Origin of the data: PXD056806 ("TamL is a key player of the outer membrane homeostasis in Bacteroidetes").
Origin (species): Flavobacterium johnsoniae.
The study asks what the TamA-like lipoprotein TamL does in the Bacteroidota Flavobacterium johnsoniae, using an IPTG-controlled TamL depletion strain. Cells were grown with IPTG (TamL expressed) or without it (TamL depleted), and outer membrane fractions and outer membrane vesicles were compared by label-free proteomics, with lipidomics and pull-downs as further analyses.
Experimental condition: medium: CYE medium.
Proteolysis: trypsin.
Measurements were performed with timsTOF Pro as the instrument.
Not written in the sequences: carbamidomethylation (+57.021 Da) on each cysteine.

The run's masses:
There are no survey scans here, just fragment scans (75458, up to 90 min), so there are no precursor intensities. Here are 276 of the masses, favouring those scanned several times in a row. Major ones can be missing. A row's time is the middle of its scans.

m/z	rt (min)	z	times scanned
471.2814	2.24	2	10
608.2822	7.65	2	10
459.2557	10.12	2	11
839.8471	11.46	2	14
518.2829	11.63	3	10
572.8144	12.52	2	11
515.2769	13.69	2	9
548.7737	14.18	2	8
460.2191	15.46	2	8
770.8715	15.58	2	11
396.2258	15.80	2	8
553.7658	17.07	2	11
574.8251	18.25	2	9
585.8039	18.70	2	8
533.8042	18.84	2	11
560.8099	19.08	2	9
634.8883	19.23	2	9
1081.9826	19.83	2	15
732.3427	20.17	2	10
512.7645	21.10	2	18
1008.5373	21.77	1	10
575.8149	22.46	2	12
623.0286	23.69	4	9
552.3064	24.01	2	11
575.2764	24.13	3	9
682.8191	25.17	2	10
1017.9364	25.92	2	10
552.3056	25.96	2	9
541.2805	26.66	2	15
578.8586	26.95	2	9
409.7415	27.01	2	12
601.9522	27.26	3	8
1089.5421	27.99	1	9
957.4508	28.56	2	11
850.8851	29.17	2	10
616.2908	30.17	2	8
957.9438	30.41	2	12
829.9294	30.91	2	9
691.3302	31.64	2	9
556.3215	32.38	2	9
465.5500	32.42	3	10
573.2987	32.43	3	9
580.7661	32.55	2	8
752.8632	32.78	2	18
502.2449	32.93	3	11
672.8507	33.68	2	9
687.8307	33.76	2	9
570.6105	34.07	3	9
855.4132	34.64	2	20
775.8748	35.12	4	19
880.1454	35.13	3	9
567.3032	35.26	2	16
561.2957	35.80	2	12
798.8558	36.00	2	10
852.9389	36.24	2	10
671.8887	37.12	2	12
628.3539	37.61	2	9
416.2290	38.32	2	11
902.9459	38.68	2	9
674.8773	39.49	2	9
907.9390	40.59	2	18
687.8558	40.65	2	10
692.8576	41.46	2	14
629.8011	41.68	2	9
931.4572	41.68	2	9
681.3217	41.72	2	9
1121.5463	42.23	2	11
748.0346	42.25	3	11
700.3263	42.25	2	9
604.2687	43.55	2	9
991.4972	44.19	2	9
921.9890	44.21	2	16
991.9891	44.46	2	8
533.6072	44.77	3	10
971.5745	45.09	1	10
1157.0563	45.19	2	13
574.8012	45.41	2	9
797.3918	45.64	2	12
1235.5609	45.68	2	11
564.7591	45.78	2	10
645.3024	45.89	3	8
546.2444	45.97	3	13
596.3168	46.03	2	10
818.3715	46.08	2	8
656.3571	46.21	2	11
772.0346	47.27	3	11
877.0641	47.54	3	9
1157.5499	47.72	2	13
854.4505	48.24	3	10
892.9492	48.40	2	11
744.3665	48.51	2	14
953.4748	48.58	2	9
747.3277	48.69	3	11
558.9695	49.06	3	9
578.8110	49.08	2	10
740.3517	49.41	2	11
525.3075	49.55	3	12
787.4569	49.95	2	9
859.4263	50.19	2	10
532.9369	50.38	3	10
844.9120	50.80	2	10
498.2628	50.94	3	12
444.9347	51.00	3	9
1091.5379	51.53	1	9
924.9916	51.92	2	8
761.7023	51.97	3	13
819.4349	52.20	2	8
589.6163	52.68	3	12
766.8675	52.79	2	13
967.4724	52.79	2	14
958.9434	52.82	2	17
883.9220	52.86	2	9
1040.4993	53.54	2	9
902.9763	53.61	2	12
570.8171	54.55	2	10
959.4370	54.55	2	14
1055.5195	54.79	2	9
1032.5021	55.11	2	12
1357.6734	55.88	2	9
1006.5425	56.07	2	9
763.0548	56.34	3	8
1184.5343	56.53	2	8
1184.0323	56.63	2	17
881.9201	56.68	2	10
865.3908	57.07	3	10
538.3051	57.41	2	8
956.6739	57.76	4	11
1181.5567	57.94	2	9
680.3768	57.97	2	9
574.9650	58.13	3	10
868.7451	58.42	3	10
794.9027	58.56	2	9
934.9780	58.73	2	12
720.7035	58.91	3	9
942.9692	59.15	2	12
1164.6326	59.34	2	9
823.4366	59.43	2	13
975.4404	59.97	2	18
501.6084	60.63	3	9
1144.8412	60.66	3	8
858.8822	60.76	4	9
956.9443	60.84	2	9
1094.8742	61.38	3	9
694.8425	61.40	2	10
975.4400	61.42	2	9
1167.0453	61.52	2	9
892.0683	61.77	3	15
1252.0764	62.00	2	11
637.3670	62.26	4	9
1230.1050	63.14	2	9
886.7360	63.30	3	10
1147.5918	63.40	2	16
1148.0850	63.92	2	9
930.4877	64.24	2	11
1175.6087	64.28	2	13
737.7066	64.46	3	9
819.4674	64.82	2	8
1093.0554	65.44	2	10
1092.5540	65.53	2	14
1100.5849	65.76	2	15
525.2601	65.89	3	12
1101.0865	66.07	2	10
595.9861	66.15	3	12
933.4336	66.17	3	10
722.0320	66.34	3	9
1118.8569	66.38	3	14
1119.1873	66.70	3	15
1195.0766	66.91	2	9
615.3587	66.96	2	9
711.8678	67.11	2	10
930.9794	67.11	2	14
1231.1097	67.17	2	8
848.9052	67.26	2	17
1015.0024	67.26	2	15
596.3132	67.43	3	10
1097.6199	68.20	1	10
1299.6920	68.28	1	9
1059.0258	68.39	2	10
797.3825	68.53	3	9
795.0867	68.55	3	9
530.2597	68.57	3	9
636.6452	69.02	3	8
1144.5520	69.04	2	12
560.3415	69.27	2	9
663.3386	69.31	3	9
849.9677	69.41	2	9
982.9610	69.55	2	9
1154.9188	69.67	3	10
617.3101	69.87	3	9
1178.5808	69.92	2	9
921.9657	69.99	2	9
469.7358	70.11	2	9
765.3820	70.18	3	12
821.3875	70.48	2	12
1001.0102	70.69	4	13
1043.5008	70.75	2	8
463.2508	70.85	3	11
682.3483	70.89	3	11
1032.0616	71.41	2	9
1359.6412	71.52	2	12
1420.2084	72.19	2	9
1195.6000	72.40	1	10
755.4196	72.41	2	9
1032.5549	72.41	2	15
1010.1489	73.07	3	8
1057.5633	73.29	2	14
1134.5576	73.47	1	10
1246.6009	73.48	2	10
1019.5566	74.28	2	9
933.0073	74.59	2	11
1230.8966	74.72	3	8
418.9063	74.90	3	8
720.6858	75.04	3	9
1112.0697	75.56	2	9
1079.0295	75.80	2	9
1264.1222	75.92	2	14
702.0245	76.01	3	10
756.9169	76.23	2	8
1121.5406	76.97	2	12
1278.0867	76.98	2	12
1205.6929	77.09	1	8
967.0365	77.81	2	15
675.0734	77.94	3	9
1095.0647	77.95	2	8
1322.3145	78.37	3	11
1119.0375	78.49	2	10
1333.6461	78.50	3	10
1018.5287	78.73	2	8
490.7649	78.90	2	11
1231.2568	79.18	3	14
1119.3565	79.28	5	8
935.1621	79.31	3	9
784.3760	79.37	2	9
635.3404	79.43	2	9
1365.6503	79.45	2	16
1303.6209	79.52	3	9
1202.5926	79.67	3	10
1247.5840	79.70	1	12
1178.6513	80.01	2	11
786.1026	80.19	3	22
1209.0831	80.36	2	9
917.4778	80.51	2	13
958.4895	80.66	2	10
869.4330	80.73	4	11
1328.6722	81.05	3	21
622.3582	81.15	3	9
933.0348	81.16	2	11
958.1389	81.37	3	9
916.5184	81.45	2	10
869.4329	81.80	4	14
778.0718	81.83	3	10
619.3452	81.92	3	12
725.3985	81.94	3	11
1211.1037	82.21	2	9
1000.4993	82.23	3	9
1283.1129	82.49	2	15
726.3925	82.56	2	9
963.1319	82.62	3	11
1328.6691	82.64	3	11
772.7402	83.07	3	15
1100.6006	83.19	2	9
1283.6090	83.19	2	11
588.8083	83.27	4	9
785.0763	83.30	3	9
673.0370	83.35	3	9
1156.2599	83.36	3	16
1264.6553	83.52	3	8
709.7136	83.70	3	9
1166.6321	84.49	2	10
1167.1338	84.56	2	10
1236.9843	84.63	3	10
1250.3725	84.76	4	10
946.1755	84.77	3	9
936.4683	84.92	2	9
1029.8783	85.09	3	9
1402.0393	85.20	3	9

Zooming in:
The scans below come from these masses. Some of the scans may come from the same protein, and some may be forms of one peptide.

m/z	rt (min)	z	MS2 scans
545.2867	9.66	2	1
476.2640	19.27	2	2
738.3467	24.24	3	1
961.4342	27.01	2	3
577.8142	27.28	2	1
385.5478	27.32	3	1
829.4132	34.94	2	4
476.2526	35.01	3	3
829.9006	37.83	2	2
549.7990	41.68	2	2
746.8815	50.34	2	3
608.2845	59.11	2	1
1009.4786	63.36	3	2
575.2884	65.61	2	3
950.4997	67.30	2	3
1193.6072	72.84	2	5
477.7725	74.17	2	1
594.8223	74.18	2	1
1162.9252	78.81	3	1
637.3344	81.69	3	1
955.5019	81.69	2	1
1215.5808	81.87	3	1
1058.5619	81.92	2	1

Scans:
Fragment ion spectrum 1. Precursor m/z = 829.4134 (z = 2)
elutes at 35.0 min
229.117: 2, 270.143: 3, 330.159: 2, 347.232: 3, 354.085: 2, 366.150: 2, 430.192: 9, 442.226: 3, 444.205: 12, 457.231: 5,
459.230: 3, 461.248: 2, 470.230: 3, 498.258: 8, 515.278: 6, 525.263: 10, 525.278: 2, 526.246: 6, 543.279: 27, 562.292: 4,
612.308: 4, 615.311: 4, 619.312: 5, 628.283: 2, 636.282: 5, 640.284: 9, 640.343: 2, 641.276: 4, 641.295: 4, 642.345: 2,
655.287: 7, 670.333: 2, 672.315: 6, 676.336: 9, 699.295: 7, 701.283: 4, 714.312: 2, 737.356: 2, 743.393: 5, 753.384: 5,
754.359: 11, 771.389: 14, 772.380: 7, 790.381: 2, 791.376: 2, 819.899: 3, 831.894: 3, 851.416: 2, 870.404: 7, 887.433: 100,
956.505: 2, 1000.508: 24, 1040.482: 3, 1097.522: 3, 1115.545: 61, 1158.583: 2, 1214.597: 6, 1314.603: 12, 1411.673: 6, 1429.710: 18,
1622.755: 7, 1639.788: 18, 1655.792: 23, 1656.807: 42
Top candidate: EVTNVDLPNGGTTNAR
Estimated confidence: very high
Source protein: Protein involved in gliding motility SprA (SAMN05444388_101261, A0A1M5G5I4)
Annotation: 229.117 b2, 330.159 b3, 430.192 int(TNVD), 442.226 int(NVDL), 444.205 b4, 461.248 y4, 515.278 a5, 525.263 b5-H2O, 526.246 b5-NH3, 543.279 b5, 562.292 y5, 619.312 y6, 640.284 b6-H2O, 641.276 b6-NH3, 676.336 y7, 743.393 a7, 753.384 b7-H2O, 754.359 b7-NH3, 771.389 b7, 772.380 y8-H2O, 790.381 y8, 851.416 b8-NH3, 870.404 y9-NH3, 887.433 y9, 1000.508 y10, 1097.522 y11-H2O, 1115.545 y11, 1214.597 y12, 1411.673 y14-H2O, 1429.710 y14

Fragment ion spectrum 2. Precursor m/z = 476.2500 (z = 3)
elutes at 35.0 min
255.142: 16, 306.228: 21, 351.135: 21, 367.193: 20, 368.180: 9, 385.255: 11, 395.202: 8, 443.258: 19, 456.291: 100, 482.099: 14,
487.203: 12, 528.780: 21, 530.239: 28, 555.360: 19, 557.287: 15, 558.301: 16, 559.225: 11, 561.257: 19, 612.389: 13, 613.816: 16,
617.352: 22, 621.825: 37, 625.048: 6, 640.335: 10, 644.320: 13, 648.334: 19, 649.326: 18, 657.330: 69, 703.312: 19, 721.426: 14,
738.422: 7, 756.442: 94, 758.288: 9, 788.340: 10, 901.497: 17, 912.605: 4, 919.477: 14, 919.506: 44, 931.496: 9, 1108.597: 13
Top candidate: LAEGHYGSGVAIPR
Estimated confidence: very high
Source protein: Protein involved in gliding motility SprA (SAMN05444388_101261, A0A1M5G5I4)
Annotation: 255.142 y2-NH3, 385.255 y3, 456.291 y4, 528.780 y10 2+, 555.360 y5, 557.287 y11 2+, 612.389 y6, 621.825 y12 2+, 648.334 y13-H2O 2+, 657.330 y13 2+, 738.422 y8-H2O, 756.442 y8, 901.497 y9-H2O, 919.506 y9

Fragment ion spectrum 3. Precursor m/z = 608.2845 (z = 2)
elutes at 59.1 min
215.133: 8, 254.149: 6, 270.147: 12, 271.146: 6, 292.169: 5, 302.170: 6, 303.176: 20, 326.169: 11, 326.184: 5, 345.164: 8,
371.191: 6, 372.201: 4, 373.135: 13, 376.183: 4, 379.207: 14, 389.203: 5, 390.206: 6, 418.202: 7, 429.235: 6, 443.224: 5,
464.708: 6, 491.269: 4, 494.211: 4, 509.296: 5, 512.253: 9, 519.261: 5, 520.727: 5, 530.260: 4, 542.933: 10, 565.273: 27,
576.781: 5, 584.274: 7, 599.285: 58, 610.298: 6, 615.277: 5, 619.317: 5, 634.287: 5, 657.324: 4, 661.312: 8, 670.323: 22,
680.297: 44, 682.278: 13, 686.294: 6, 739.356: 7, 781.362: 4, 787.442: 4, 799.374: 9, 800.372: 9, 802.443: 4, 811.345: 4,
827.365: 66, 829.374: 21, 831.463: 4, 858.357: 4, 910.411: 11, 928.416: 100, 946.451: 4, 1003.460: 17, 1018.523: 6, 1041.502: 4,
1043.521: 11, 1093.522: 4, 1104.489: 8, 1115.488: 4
Top candidate: SSLTFDFDQR
Estimated confidence: very high
Source protein: Protein involved in gliding motility SprA (SAMN05444388_101261, A0A1M5G5I4)
Annotation: 270.147 b3-H2O, 302.170 int(SLT), 303.176 y2, 371.191 b4-H2O, 389.203 b4, 418.202 y3, 464.708 y7 2+, 512.253 y8-H2O 2+, 565.273 y4, 599.285 prec-H2O 2+, 680.297 y5, 827.365 y6, 910.411 y7-H2O, 928.416 y7, 1041.502 y8

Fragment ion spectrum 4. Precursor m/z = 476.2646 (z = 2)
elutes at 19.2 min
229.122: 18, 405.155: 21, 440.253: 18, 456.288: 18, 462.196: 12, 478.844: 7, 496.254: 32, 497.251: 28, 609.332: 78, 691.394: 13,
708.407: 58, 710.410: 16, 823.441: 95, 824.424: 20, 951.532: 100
Top candidate: KDVIFSSR
Estimated confidence: very high
Source protein: Protein involved in gliding motility SprA (SAMN05444388_101261, A0A1M5G5I4)
Annotation: 456.288 b4, 496.254 y4, 609.332 y5, 691.394 y6-NH3, 708.407 y6, 823.441 y7, 951.532 prec

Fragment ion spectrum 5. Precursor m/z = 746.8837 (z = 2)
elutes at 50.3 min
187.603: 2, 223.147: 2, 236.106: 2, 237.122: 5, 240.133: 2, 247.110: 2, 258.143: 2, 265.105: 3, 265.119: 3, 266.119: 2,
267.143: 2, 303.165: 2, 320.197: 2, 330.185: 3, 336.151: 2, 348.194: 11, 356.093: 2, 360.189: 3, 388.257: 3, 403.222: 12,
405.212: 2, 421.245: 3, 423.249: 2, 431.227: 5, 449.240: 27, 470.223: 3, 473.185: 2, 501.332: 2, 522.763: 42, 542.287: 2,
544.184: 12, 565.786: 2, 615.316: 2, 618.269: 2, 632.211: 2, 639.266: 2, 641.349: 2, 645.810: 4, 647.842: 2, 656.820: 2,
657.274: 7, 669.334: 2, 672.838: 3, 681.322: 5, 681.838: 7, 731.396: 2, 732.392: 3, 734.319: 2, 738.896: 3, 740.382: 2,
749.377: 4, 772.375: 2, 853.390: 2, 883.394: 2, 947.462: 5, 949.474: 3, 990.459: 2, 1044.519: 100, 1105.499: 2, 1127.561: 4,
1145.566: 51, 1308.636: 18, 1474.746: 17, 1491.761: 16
Top candidate: LAYTPSEDDIIQK
Estimated confidence: very high
Source protein: Protein involved in gliding motility SprA (SAMN05444388_101261, A0A1M5G5I4)
Annotation: 237.122 int(YT-CO), 258.143 y2-NH3, 265.119 int(YT), 320.197 a3, 330.185 b3-H2O, 348.194 b3, 388.257 y3, 421.245 a4, 431.227 b4-H2O, 449.240 b4, 473.185 int(EDDI), 501.332 y4, 522.763 y9 2+, 544.184 int(PSEDD), 615.316 b6-H2O, 645.810 y11-H2O 2+, 657.274 int(PSEDDI), 681.322 y12-H2O 2+, 681.838 y12-NH3 2+, 731.396 y6, 947.462 y8, 1044.519 y9, 1105.499 b10, 1127.561 y10-H2O, 1145.566 y10, 1308.636 y11

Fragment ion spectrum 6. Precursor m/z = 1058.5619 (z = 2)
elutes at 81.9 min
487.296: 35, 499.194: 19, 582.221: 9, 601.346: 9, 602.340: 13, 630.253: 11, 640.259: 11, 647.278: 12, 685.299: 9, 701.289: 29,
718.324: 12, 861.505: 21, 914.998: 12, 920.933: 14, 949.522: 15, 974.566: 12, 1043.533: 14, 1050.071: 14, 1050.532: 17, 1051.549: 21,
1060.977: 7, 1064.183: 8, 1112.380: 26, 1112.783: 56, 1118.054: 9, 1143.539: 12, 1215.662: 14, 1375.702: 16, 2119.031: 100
Top candidate: AFAENNAPLDVLFLNAGIAR
Estimated confidence: high
Source protein: NAD(P)-dependent dehydrogenase, short-chain alcohol dehydrogenase family (SAMN05444388_1173, A0A1M5VDE5)
Annotation: 487.296 y5, 601.346 y6, 630.253 b6-NH3, 647.278 b6, 701.289 b7-NH3, 718.324 b7, 861.505 y8, 949.522 y18 2+, 974.566 y9, 1050.071 prec-NH3 2+

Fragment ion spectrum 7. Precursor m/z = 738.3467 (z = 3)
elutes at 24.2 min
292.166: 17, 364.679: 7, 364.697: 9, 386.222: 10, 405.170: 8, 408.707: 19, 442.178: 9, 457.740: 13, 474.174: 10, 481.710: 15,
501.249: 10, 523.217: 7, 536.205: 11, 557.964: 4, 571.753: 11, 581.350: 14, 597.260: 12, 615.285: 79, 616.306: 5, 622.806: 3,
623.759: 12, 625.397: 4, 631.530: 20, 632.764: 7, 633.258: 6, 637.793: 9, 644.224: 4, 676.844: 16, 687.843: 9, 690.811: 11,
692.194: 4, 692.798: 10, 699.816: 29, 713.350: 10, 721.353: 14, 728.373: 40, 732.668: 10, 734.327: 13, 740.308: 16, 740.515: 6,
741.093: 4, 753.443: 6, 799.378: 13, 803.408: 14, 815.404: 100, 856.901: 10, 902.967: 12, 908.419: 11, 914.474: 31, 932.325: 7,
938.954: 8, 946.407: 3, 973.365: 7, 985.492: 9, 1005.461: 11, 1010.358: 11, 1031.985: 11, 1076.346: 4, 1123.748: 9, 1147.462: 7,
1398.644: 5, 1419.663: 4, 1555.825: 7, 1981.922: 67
Top candidate: YKNYNGTEGNSAVSINDPNR
Estimated confidence: high
Source protein: Protein involved in gliding motility SprA (SAMN05444388_101261, A0A1M5G5I4)
Annotation: 292.166 b2, 386.222 y3, 457.740 y8 2+, 501.249 y4, 615.285 y5, 690.811 b13-H2O 2+, 699.816 b13 2+, 728.373 y6, 732.668 prec-NH3 3+, 734.327 b14-H2O 2+, 815.404 y7, 856.901 b16 2+, 914.474 y8, 1398.644 b13

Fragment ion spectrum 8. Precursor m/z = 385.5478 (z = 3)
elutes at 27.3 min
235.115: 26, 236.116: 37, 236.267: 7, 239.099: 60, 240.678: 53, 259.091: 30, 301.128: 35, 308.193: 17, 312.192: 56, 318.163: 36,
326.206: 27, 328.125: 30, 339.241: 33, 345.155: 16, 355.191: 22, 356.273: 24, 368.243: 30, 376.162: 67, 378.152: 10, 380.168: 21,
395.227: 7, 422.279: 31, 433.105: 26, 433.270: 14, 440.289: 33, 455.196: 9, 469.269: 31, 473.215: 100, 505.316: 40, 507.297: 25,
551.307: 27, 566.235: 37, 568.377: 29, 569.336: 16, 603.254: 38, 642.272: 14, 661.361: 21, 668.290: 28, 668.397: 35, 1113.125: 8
Top candidate: LKPITEPHYG
Estimated confidence: high
Source protein: Ammonium transporter (SAMN05444388_101608, A0A1M5GXH6)
Annotation: 239.099 y2, 312.192 int(PIT), 339.241 b3, 376.162 y3, 440.289 int(KPIT), 473.215 y4

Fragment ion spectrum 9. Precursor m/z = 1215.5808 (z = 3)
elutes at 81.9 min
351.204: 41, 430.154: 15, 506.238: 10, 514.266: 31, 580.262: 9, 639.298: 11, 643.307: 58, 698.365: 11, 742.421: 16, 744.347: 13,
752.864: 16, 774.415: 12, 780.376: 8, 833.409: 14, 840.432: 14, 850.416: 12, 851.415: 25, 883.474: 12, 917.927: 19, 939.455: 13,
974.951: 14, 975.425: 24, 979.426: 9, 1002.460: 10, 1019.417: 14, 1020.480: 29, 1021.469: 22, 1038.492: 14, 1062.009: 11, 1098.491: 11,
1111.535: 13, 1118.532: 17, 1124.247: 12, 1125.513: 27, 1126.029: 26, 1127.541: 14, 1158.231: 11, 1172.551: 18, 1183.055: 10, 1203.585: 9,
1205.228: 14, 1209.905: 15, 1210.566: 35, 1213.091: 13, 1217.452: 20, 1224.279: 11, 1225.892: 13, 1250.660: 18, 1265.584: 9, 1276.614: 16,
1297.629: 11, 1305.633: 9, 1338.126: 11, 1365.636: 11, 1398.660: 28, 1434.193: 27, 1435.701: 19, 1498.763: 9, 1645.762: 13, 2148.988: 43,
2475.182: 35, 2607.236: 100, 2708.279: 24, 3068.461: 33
Top candidate: SAYAWSLASTPFITSINDNTFNANSNTLEYGFK
Estimated confidence: high
Source protein: Protein involved in gliding motility SprA (SAMN05444388_101261, A0A1M5G5I4)
Annotation: 351.204 y3, 514.266 y4, 643.307 y5, 744.347 y13-NH3 2+, 752.864 y13 2+, 850.416 b8, 917.927 y16 2+, 974.951 y17 2+, 1020.480 b10-H2O, 1038.492 b10, 1125.513 y20 2+, 1172.551 y10, 1209.905 prec-NH3 3+, 2148.988 y19, 2607.236 y23, 2708.279 y24

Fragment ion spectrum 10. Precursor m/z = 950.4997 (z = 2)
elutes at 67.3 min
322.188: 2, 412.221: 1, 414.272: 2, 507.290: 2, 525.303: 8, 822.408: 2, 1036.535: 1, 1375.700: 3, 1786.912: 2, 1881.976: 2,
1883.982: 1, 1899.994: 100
Top candidate: IPVSQPQNTIGNITDFR
Estimated confidence: high
Source protein: Protein involved in gliding motility SprA (SAMN05444388_101261, A0A1M5G5I4)
Annotation: 322.188 y2, 507.290 b5-H2O, 525.303 b5, 822.408 y7, 1036.535 y9, 1375.700 y12, 1786.912 y16, 1899.994 prec

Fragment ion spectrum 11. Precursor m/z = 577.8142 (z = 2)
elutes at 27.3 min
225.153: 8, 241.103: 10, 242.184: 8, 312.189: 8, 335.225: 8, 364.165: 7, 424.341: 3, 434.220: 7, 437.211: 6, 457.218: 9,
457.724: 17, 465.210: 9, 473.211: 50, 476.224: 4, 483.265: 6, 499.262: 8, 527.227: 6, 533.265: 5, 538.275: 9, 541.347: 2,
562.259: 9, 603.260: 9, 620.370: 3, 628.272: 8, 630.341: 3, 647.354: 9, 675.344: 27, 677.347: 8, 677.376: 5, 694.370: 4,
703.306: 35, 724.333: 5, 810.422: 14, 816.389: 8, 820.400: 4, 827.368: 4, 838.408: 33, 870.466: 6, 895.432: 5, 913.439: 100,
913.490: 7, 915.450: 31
Top candidate: LKPITEPHYG
Estimated confidence: high
Source protein: Ammonium transporter (SAMN05444388_101608, A0A1M5GXH6)
Annotation: 242.184 b2, 312.189 int(PIT), 457.218 y8 2+, 465.210 int(TEPH), 473.211 y4, 675.344 int(PITEPH), 703.306 y6, 816.389 y7, 895.432 y8-H2O, 913.439 y8

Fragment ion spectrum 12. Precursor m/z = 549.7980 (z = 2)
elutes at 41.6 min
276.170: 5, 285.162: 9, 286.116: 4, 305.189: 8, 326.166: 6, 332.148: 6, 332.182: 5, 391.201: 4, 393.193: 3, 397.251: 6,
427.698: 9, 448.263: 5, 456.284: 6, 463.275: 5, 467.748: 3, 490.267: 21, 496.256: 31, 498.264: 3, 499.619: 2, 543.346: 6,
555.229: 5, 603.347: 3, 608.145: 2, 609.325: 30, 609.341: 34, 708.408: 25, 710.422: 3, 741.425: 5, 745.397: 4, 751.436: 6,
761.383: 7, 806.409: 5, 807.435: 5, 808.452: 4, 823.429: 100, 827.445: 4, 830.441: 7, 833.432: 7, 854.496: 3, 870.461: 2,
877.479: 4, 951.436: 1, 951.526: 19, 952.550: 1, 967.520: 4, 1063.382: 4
Compared with scan 4, this peptide measures about 147.07 Da heavier. The peaks in common include that scan's y4, y5, y6 and y7. Shifted by that mass: scan 4's b4 to 603.347 (b5 here).
Top candidate: FKDVIFSSR
Estimated confidence: very high
Source protein: Protein involved in gliding motility SprA (SAMN05444388_101261, A0A1M5G5I4)
Annotation: 276.170 b2, 391.201 b3, 456.284 int(KDVI), 467.748 y8-NH3 2+, 490.267 b4, 496.256 y4, 603.347 b5, 609.341 y5, 708.408 y6, 806.409 y7-NH3, 823.429 y7, 951.526 y8

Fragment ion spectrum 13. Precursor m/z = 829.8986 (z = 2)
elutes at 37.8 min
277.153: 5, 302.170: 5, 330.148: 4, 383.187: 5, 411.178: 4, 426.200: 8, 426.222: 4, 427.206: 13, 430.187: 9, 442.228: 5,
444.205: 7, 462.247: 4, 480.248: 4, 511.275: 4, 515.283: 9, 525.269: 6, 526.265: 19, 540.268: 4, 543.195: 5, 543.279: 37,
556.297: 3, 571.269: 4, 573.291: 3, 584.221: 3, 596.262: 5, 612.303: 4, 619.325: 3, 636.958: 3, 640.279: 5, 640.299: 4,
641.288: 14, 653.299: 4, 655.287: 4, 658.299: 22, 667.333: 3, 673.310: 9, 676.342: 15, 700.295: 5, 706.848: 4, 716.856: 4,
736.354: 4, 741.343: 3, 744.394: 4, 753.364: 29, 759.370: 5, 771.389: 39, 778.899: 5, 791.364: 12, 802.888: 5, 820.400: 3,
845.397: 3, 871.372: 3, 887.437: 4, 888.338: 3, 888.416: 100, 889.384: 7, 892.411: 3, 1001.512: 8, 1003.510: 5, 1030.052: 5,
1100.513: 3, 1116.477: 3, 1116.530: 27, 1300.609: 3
Against scan 1, this peptide measures about 0.97 Da heavier. Shared peaks include that scan's b4, b5, b7, y6 and y7. Shifted by that mass: that scan's y8 to 791.364, y9 to 888.416, y11 to 1116.530.
Top candidate: EVTNVDLPN[Deamidated]GGTTNAR
Estimated confidence: high
Source protein: Protein involved in gliding motility SprA (SAMN05444388_101261, A0A1M5G5I4)
Annotation: 302.170 a3, 426.200 b4-H2O, 442.228 int(NVDL), 444.205 b4, 515.283 a5, 525.269 b5-H2O, 543.279 b5, 619.325 y6, 640.299 b6-H2O, 641.288 b6-NH3, 658.299 b6, 676.342 y7, 706.848 y14-H2O 2+, 753.364 b7-H2O, 771.389 b7, 791.364 y8, 888.416 y9, 1001.512 y10, 1116.530 y11

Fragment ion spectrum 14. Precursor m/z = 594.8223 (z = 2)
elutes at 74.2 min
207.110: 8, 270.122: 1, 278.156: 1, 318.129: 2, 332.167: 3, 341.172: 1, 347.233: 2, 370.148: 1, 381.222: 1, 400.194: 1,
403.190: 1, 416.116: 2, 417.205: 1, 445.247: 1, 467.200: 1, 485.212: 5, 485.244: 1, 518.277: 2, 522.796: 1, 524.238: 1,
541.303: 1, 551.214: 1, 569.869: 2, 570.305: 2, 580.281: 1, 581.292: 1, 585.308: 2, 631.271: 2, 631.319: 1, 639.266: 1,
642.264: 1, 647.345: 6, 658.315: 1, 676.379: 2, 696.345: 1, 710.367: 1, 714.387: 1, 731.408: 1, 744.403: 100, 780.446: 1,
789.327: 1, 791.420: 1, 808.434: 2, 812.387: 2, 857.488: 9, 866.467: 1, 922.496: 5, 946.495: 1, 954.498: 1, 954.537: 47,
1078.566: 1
Top candidate: SFPIPNWSIK
Estimated confidence: very high
Source protein: Protein involved in gliding motility SprA (SAMN05444388_101261, A0A1M5G5I4)
Annotation: 207.110 a2, 347.233 y3, 445.247 b4, 485.212 int(PNWS), 647.345 y5, 744.403 y6, 857.488 y7, 954.537 y8

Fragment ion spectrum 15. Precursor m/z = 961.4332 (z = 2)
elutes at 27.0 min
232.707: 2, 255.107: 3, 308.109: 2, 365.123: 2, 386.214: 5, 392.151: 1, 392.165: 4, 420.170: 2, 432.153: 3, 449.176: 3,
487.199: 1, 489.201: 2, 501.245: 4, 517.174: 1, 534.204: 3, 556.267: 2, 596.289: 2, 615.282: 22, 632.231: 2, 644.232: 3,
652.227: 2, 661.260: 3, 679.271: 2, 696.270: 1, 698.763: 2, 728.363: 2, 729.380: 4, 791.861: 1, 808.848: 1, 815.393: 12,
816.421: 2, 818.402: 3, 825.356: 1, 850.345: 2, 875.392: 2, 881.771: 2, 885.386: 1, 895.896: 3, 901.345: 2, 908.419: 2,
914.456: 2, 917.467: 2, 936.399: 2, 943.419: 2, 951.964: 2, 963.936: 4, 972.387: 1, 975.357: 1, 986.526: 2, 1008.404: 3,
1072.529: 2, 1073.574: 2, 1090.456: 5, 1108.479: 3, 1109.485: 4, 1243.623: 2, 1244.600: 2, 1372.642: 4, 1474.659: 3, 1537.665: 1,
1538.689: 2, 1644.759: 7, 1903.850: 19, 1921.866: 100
Relative to scan 7, this peptide measures about 291.17 Da lighter. Recurring here: that scan's y3, y4, y5, y6, y7 and y8.
Top candidate: NYNGTEGNSAVSINDPNR
Estimated confidence: very high
Source protein: Protein involved in gliding motility SprA (SAMN05444388_101261, A0A1M5G5I4)
Annotation: 386.214 y3, 392.151 b3, 432.153 b4-NH3, 449.176 b4, 501.245 y4, 615.282 y5, 661.260 b6-H2O, 679.271 b6, 728.363 y6, 815.393 y7, 850.345 b8, 895.896 y17-NH3 2+, 914.456 y8, 1008.404 b10, 1072.529 y10, 1090.456 b11-NH3, 1243.623 y12, 1372.642 y13, 1644.759 y16, 1921.866 prec

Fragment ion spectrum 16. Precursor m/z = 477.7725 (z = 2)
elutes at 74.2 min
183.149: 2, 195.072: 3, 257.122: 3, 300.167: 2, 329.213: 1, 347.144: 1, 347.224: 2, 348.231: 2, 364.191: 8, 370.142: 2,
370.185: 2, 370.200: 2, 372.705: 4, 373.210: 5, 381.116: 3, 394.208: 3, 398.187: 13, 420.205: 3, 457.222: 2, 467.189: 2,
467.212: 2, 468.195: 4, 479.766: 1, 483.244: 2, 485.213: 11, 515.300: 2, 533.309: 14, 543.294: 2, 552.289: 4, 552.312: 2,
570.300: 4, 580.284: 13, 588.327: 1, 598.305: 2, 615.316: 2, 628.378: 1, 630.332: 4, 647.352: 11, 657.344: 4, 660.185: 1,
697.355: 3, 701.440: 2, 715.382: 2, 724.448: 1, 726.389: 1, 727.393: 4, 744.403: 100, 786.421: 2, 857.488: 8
Compared with scan 14, the neutral mass is about 234.10 Da lighter. Shared peaks include scan 14's y5, y6 and y7.
Top candidate: PIPNWSIK
Estimated confidence: very high
Source protein: Protein involved in gliding motility SprA (SAMN05444388_101261, A0A1M5G5I4)
Annotation: 183.149 a2, 364.191 y6-NH3 2+, 372.705 y6 2+, 485.213 int(PNWS), 515.300 y4-H2O, 533.309 y4, 647.352 y5, 726.389 y6-H2O, 744.403 y6, 857.488 y7

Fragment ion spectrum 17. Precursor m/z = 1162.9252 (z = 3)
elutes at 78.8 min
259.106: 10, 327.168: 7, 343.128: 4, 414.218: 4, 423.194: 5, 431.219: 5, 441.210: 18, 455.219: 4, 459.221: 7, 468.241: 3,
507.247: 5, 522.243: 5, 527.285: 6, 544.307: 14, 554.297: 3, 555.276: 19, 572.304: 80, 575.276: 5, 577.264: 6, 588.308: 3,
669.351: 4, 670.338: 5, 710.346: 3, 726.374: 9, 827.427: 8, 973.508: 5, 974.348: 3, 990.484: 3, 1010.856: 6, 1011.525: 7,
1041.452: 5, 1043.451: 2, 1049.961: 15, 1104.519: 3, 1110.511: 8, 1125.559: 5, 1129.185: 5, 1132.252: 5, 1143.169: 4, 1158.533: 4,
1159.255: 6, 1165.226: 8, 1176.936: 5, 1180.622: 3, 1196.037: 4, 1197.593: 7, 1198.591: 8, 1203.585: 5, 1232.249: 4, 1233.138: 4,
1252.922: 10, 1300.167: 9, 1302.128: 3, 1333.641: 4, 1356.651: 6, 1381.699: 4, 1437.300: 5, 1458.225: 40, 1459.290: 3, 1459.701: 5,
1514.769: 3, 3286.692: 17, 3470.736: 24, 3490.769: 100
Top candidate: NSGTVLPGYTPSVGFLGTSKPSLGFVFGSQDDVR
Estimated confidence: low
Source protein: Protein involved in gliding motility SprA (SAMN05444388_101261, A0A1M5G5I4), if the peptide is right
Annotation: 259.106 b3, 343.128 b4-NH3, 441.210 b5-H2O, 459.221 b5, 544.307 a6, 554.297 b6-H2O, 555.276 b6-NH3, 572.304 b6, 669.351 b7, 670.338 y12 2+, 726.374 b8, 973.508 b20-H2O 2+, 990.484 b10, 1233.138 b25 2+, 1458.225 y28 2+, 1459.701 b15-H2O, 1514.769 y29 2+

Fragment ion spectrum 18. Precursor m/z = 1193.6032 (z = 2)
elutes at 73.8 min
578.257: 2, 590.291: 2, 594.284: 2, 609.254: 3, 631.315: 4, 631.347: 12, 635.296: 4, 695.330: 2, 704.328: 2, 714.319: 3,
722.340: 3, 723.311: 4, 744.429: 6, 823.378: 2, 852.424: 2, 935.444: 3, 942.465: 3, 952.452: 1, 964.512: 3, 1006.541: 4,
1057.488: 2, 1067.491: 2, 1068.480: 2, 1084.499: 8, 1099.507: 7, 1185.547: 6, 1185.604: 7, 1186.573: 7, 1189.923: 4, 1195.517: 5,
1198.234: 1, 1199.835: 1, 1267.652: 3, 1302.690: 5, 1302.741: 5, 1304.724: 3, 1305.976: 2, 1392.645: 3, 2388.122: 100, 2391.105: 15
Top candidate: LTTNEYTFNPQLGYISLQQR
Estimated confidence: high
Source protein: Protein involved in gliding motility SprA (SAMN05444388_101261, A0A1M5G5I4)
Annotation: 631.347 y5, 704.328 b6-H2O, 722.340 b6, 744.429 y6, 823.378 b7, 952.452 b8-H2O, 964.512 y8, 1084.499 b9, 1302.741 y11

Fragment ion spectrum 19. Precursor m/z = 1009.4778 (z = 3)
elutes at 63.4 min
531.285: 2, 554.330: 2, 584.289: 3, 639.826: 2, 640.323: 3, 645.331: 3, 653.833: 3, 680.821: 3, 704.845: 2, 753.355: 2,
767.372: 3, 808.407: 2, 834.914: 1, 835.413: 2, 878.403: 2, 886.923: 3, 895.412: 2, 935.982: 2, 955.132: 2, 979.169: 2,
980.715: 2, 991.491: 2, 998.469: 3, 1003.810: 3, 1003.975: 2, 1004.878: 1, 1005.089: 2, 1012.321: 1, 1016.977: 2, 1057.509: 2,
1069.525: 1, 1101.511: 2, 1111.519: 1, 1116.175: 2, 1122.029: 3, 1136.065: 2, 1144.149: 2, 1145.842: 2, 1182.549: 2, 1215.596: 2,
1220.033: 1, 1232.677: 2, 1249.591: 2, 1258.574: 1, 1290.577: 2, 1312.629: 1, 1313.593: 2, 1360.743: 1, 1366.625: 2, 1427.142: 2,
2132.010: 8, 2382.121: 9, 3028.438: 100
Top candidate: APEQKPHVYDIENFTFSQSYNQVER
Estimated confidence: high
Source protein: Protein involved in gliding motility SprA (SAMN05444388_101261, A0A1M5G5I4)
Annotation: 531.285 y4, 639.826 b11 2+, 645.331 y5, 753.355 y12 2+, 808.407 y6, 834.914 b14 2+, 835.413 b14 2+ isotope, 878.403 y7-NH3, 895.412 y7, 1003.810 prec-NH3 3+, 1057.509 b18-H2O 2+, 1101.511 b19-NH3 2+, 1111.519 y18-NH3 2+, 1182.549 b20-H2O 2+, 1312.629 b22 2+, 2132.010 b18, 2382.121 b20

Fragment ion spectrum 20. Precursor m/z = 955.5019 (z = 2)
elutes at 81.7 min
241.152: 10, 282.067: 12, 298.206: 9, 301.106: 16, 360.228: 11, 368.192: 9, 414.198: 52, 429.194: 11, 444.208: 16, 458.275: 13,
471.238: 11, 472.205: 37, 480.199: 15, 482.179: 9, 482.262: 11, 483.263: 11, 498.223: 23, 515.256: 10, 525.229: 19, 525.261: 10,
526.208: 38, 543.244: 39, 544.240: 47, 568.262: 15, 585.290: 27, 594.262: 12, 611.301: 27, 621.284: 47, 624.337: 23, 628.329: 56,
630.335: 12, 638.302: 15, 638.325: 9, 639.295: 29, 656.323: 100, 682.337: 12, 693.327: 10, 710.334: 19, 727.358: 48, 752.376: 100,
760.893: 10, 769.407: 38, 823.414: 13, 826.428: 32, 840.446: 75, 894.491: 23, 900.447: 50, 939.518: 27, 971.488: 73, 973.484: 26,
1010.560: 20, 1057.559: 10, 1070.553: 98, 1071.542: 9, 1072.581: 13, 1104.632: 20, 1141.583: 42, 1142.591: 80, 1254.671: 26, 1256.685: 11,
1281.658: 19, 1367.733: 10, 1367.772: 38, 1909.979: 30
Top candidate: LANDEILAVAFEYTVGGK
Estimated confidence: very high
Source protein: Protein involved in gliding motility SprA (SAMN05444388_101261, A0A1M5G5I4)
Annotation: 360.228 y4, 414.198 b4, 472.205 int(NDEI), 525.229 b5-H2O, 526.208 b5-NH3, 543.244 b5, 624.337 y6, 628.329 a6, 638.325 b6-H2O, 639.295 b6-NH3, 656.323 b6, 752.376 b7-NH3, 769.407 b7, 823.414 b8-NH3, 840.446 b8, 900.447 y8, 939.518 b9, 971.488 y9, 1010.560 b10, 1070.553 y10, 1141.583 y11, 1254.671 y12, 1367.772 y13

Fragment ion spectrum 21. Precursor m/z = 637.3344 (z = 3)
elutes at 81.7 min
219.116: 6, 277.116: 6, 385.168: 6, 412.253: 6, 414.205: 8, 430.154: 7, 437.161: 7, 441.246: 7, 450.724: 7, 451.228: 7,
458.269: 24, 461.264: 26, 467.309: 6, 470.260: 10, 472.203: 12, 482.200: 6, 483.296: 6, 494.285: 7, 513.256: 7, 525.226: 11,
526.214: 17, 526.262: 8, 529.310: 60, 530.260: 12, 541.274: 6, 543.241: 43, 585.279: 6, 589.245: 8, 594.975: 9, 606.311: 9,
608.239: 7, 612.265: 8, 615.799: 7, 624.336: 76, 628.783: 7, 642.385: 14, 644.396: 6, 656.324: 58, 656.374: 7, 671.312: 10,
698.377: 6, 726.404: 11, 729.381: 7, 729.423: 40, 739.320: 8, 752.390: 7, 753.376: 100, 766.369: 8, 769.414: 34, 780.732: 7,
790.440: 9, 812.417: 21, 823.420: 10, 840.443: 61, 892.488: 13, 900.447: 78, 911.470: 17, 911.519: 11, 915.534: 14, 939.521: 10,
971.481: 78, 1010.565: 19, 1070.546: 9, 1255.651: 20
The same neutral mass as scan 20, at another charge and at about the same time. Recurring here: scan 20's b7, b8, b9, b10, y6, y8, y9 and y10.
Top candidate: LANDEILAVAFEYTVGGK
Estimated confidence: very high
Source protein: Protein involved in gliding motility SprA (SAMN05444388_101261, A0A1M5G5I4)
Annotation: 277.116 int(FE), 414.205 b4, 430.154 int(ANDE), 450.724 y8 2+, 451.228 y8 2+ isotope, 461.264 y5, 472.203 int(NDEI), 525.226 b5-H2O, 526.214 b5-NH3, 543.241 b5, 624.336 y6, 656.324 b6, 752.390 b7-NH3, 753.376 y7, 769.414 b7, 823.420 b8-NH3, 840.443 b8, 900.447 y8, 911.519 a9, 939.521 b9, 971.481 y9, 1010.565 b10, 1070.546 y10

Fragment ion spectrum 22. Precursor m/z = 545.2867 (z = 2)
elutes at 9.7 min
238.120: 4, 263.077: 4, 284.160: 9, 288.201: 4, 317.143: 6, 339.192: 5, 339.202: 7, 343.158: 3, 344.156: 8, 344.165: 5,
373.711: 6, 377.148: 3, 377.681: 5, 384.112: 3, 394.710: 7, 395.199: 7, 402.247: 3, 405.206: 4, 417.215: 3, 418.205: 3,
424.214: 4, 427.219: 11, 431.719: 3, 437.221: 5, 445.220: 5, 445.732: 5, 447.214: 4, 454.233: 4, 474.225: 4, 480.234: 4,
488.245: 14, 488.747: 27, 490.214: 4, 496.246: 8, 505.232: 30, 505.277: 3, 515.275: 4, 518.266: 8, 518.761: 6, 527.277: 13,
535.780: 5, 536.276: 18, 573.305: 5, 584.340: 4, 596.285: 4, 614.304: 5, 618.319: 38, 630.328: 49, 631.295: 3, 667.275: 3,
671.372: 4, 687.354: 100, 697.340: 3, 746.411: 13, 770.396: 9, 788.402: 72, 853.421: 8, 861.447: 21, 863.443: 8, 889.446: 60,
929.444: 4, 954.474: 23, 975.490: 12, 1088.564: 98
Top candidate: VTTTGGGNNLR
Estimated confidence: very high
Source protein: Protein involved in gliding motility SprA (SAMN05444388_101261, A0A1M5G5I4)
Annotation: 284.160 b3-H2O, 288.201 y2, 317.143 int(TTGG), 394.710 y8 2+, 402.247 y3, 445.220 y9 2+, 536.276 prec-H2O 2+, 573.305 y5, 630.328 y6, 687.354 y7, 770.396 y8-H2O, 788.402 y8, 889.446 y9
Looks chimeric with: INDKLSQDR (2+), giving 343.158 b3, 418.205 y3, 505.232 y4, 584.340 b5, 618.319 y5, 671.372 b6, 746.411 y6

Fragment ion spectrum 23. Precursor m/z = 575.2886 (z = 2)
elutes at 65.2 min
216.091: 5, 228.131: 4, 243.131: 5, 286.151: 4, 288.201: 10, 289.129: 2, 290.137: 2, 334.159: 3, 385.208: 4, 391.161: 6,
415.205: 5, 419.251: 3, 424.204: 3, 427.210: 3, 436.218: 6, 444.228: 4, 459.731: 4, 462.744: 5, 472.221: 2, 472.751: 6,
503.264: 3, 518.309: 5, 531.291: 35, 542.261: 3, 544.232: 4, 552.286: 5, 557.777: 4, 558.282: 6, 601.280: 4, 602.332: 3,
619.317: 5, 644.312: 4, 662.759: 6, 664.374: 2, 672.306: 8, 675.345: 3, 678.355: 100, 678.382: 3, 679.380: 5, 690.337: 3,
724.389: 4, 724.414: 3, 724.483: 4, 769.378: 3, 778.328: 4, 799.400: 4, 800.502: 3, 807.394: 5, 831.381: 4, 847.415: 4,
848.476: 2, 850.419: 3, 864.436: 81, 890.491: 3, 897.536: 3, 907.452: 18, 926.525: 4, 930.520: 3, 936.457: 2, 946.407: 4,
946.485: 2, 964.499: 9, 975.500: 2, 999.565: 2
Top candidate: GEVWFNELR
Estimated confidence: very high
Source protein: Protein involved in gliding motility SprA (SAMN05444388_101261, A0A1M5G5I4)
Annotation: 288.201 y2, 391.161 int(FNE), 424.204 y6-NH3 2+, 472.221 b4, 531.291 y4, 601.280 b5-H2O, 678.355 y5, 847.415 y6-NH3, 864.436 y6, 946.485 y7-NH3

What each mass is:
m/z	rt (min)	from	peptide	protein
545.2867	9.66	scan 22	VTTTGGGNNLR	Protein involved in gliding motility SprA (A0A1M5G5I4)
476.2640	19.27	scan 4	KDVIFSSR	Protein involved in gliding motility SprA (A0A1M5G5I4)
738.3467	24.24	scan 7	YKNYNGTEGNSAVSINDPNR	Protein involved in gliding motility SprA (A0A1M5G5I4)
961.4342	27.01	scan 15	NYNGTEGNSAVSINDPNR	Protein involved in gliding motility SprA (A0A1M5G5I4)
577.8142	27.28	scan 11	LKPITEPHYG	Ammonium transporter (A0A1M5GXH6)
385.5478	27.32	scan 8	LKPITEPHYG	Ammonium transporter (A0A1M5GXH6)
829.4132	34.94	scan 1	EVTNVDLPNGGTTNAR	Protein involved in gliding motility SprA (A0A1M5G5I4)
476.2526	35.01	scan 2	LAEGHYGSGVAIPR	Protein involved in gliding motility SprA (A0A1M5G5I4)
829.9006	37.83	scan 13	EVTNVDLPN[Deamidated]GGTTNAR	Protein involved in gliding motility SprA (A0A1M5G5I4)
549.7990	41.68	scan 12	FKDVIFSSR	Protein involved in gliding motility SprA (A0A1M5G5I4)
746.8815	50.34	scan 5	LAYTPSEDDIIQK	Protein involved in gliding motility SprA (A0A1M5G5I4)
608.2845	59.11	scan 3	SSLTFDFDQR	Protein involved in gliding motility SprA (A0A1M5G5I4)
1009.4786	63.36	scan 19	APEQKPHVYDIENFTFSQSYNQVER	Protein involved in gliding motility SprA (A0A1M5G5I4)
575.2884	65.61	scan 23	GEVWFNELR	Protein involved in gliding motility SprA (A0A1M5G5I4)
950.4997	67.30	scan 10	IPVSQPQNTIGNITDFR	Protein involved in gliding motility SprA (A0A1M5G5I4)
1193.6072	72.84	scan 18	LTTNEYTFNPQLGYISLQQR	Protein involved in gliding motility SprA (A0A1M5G5I4)
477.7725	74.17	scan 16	PIPNWSIK	Protein involved in gliding motility SprA (A0A1M5G5I4)
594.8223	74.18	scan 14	SFPIPNWSIK	Protein involved in gliding motility SprA (A0A1M5G5I4)
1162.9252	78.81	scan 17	NSGTVLPGYTPSVGFLGTSKPSLGFVFGSQDDVR (uncertain)	Protein involved in gliding motility SprA (A0A1M5G5I4), if the peptide is right
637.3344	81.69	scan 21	LANDEILAVAFEYTVGGK	Protein involved in gliding motility SprA (A0A1M5G5I4)
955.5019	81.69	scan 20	LANDEILAVAFEYTVGGK	Protein involved in gliding motility SprA (A0A1M5G5I4)
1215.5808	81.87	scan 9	SAYAWSLASTPFITSINDNTFNANSNTLEYGFK	Protein involved in gliding motility SprA (A0A1M5G5I4)
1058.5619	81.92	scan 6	AFAENNAPLDVLFLNAGIAR	NAD(P)-dependent dehydrogenase, short-chain alcohol dehydrogenase family (A0A1M5VDE5)

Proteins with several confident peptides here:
- Scans 1, 2, 3, 4, 5, 7, 9, 10, 12, 13, 14, 15, 16, 18, 19, 20, 21, 22 and 23: 17 peptides of Protein involved in gliding motility SprA (SAMN05444388_101261, A0A1M5G5I4). These scans cover residues 165-174, 207-219, 332-342, 434-471, 872-904, 1132-1151, 1197-1212, 1218-1234, 1501-1509, 1647-1671, 2101-2114, 2174-2183 and 2300-2308 of its 2403 residues. Scan 17 may belong here too.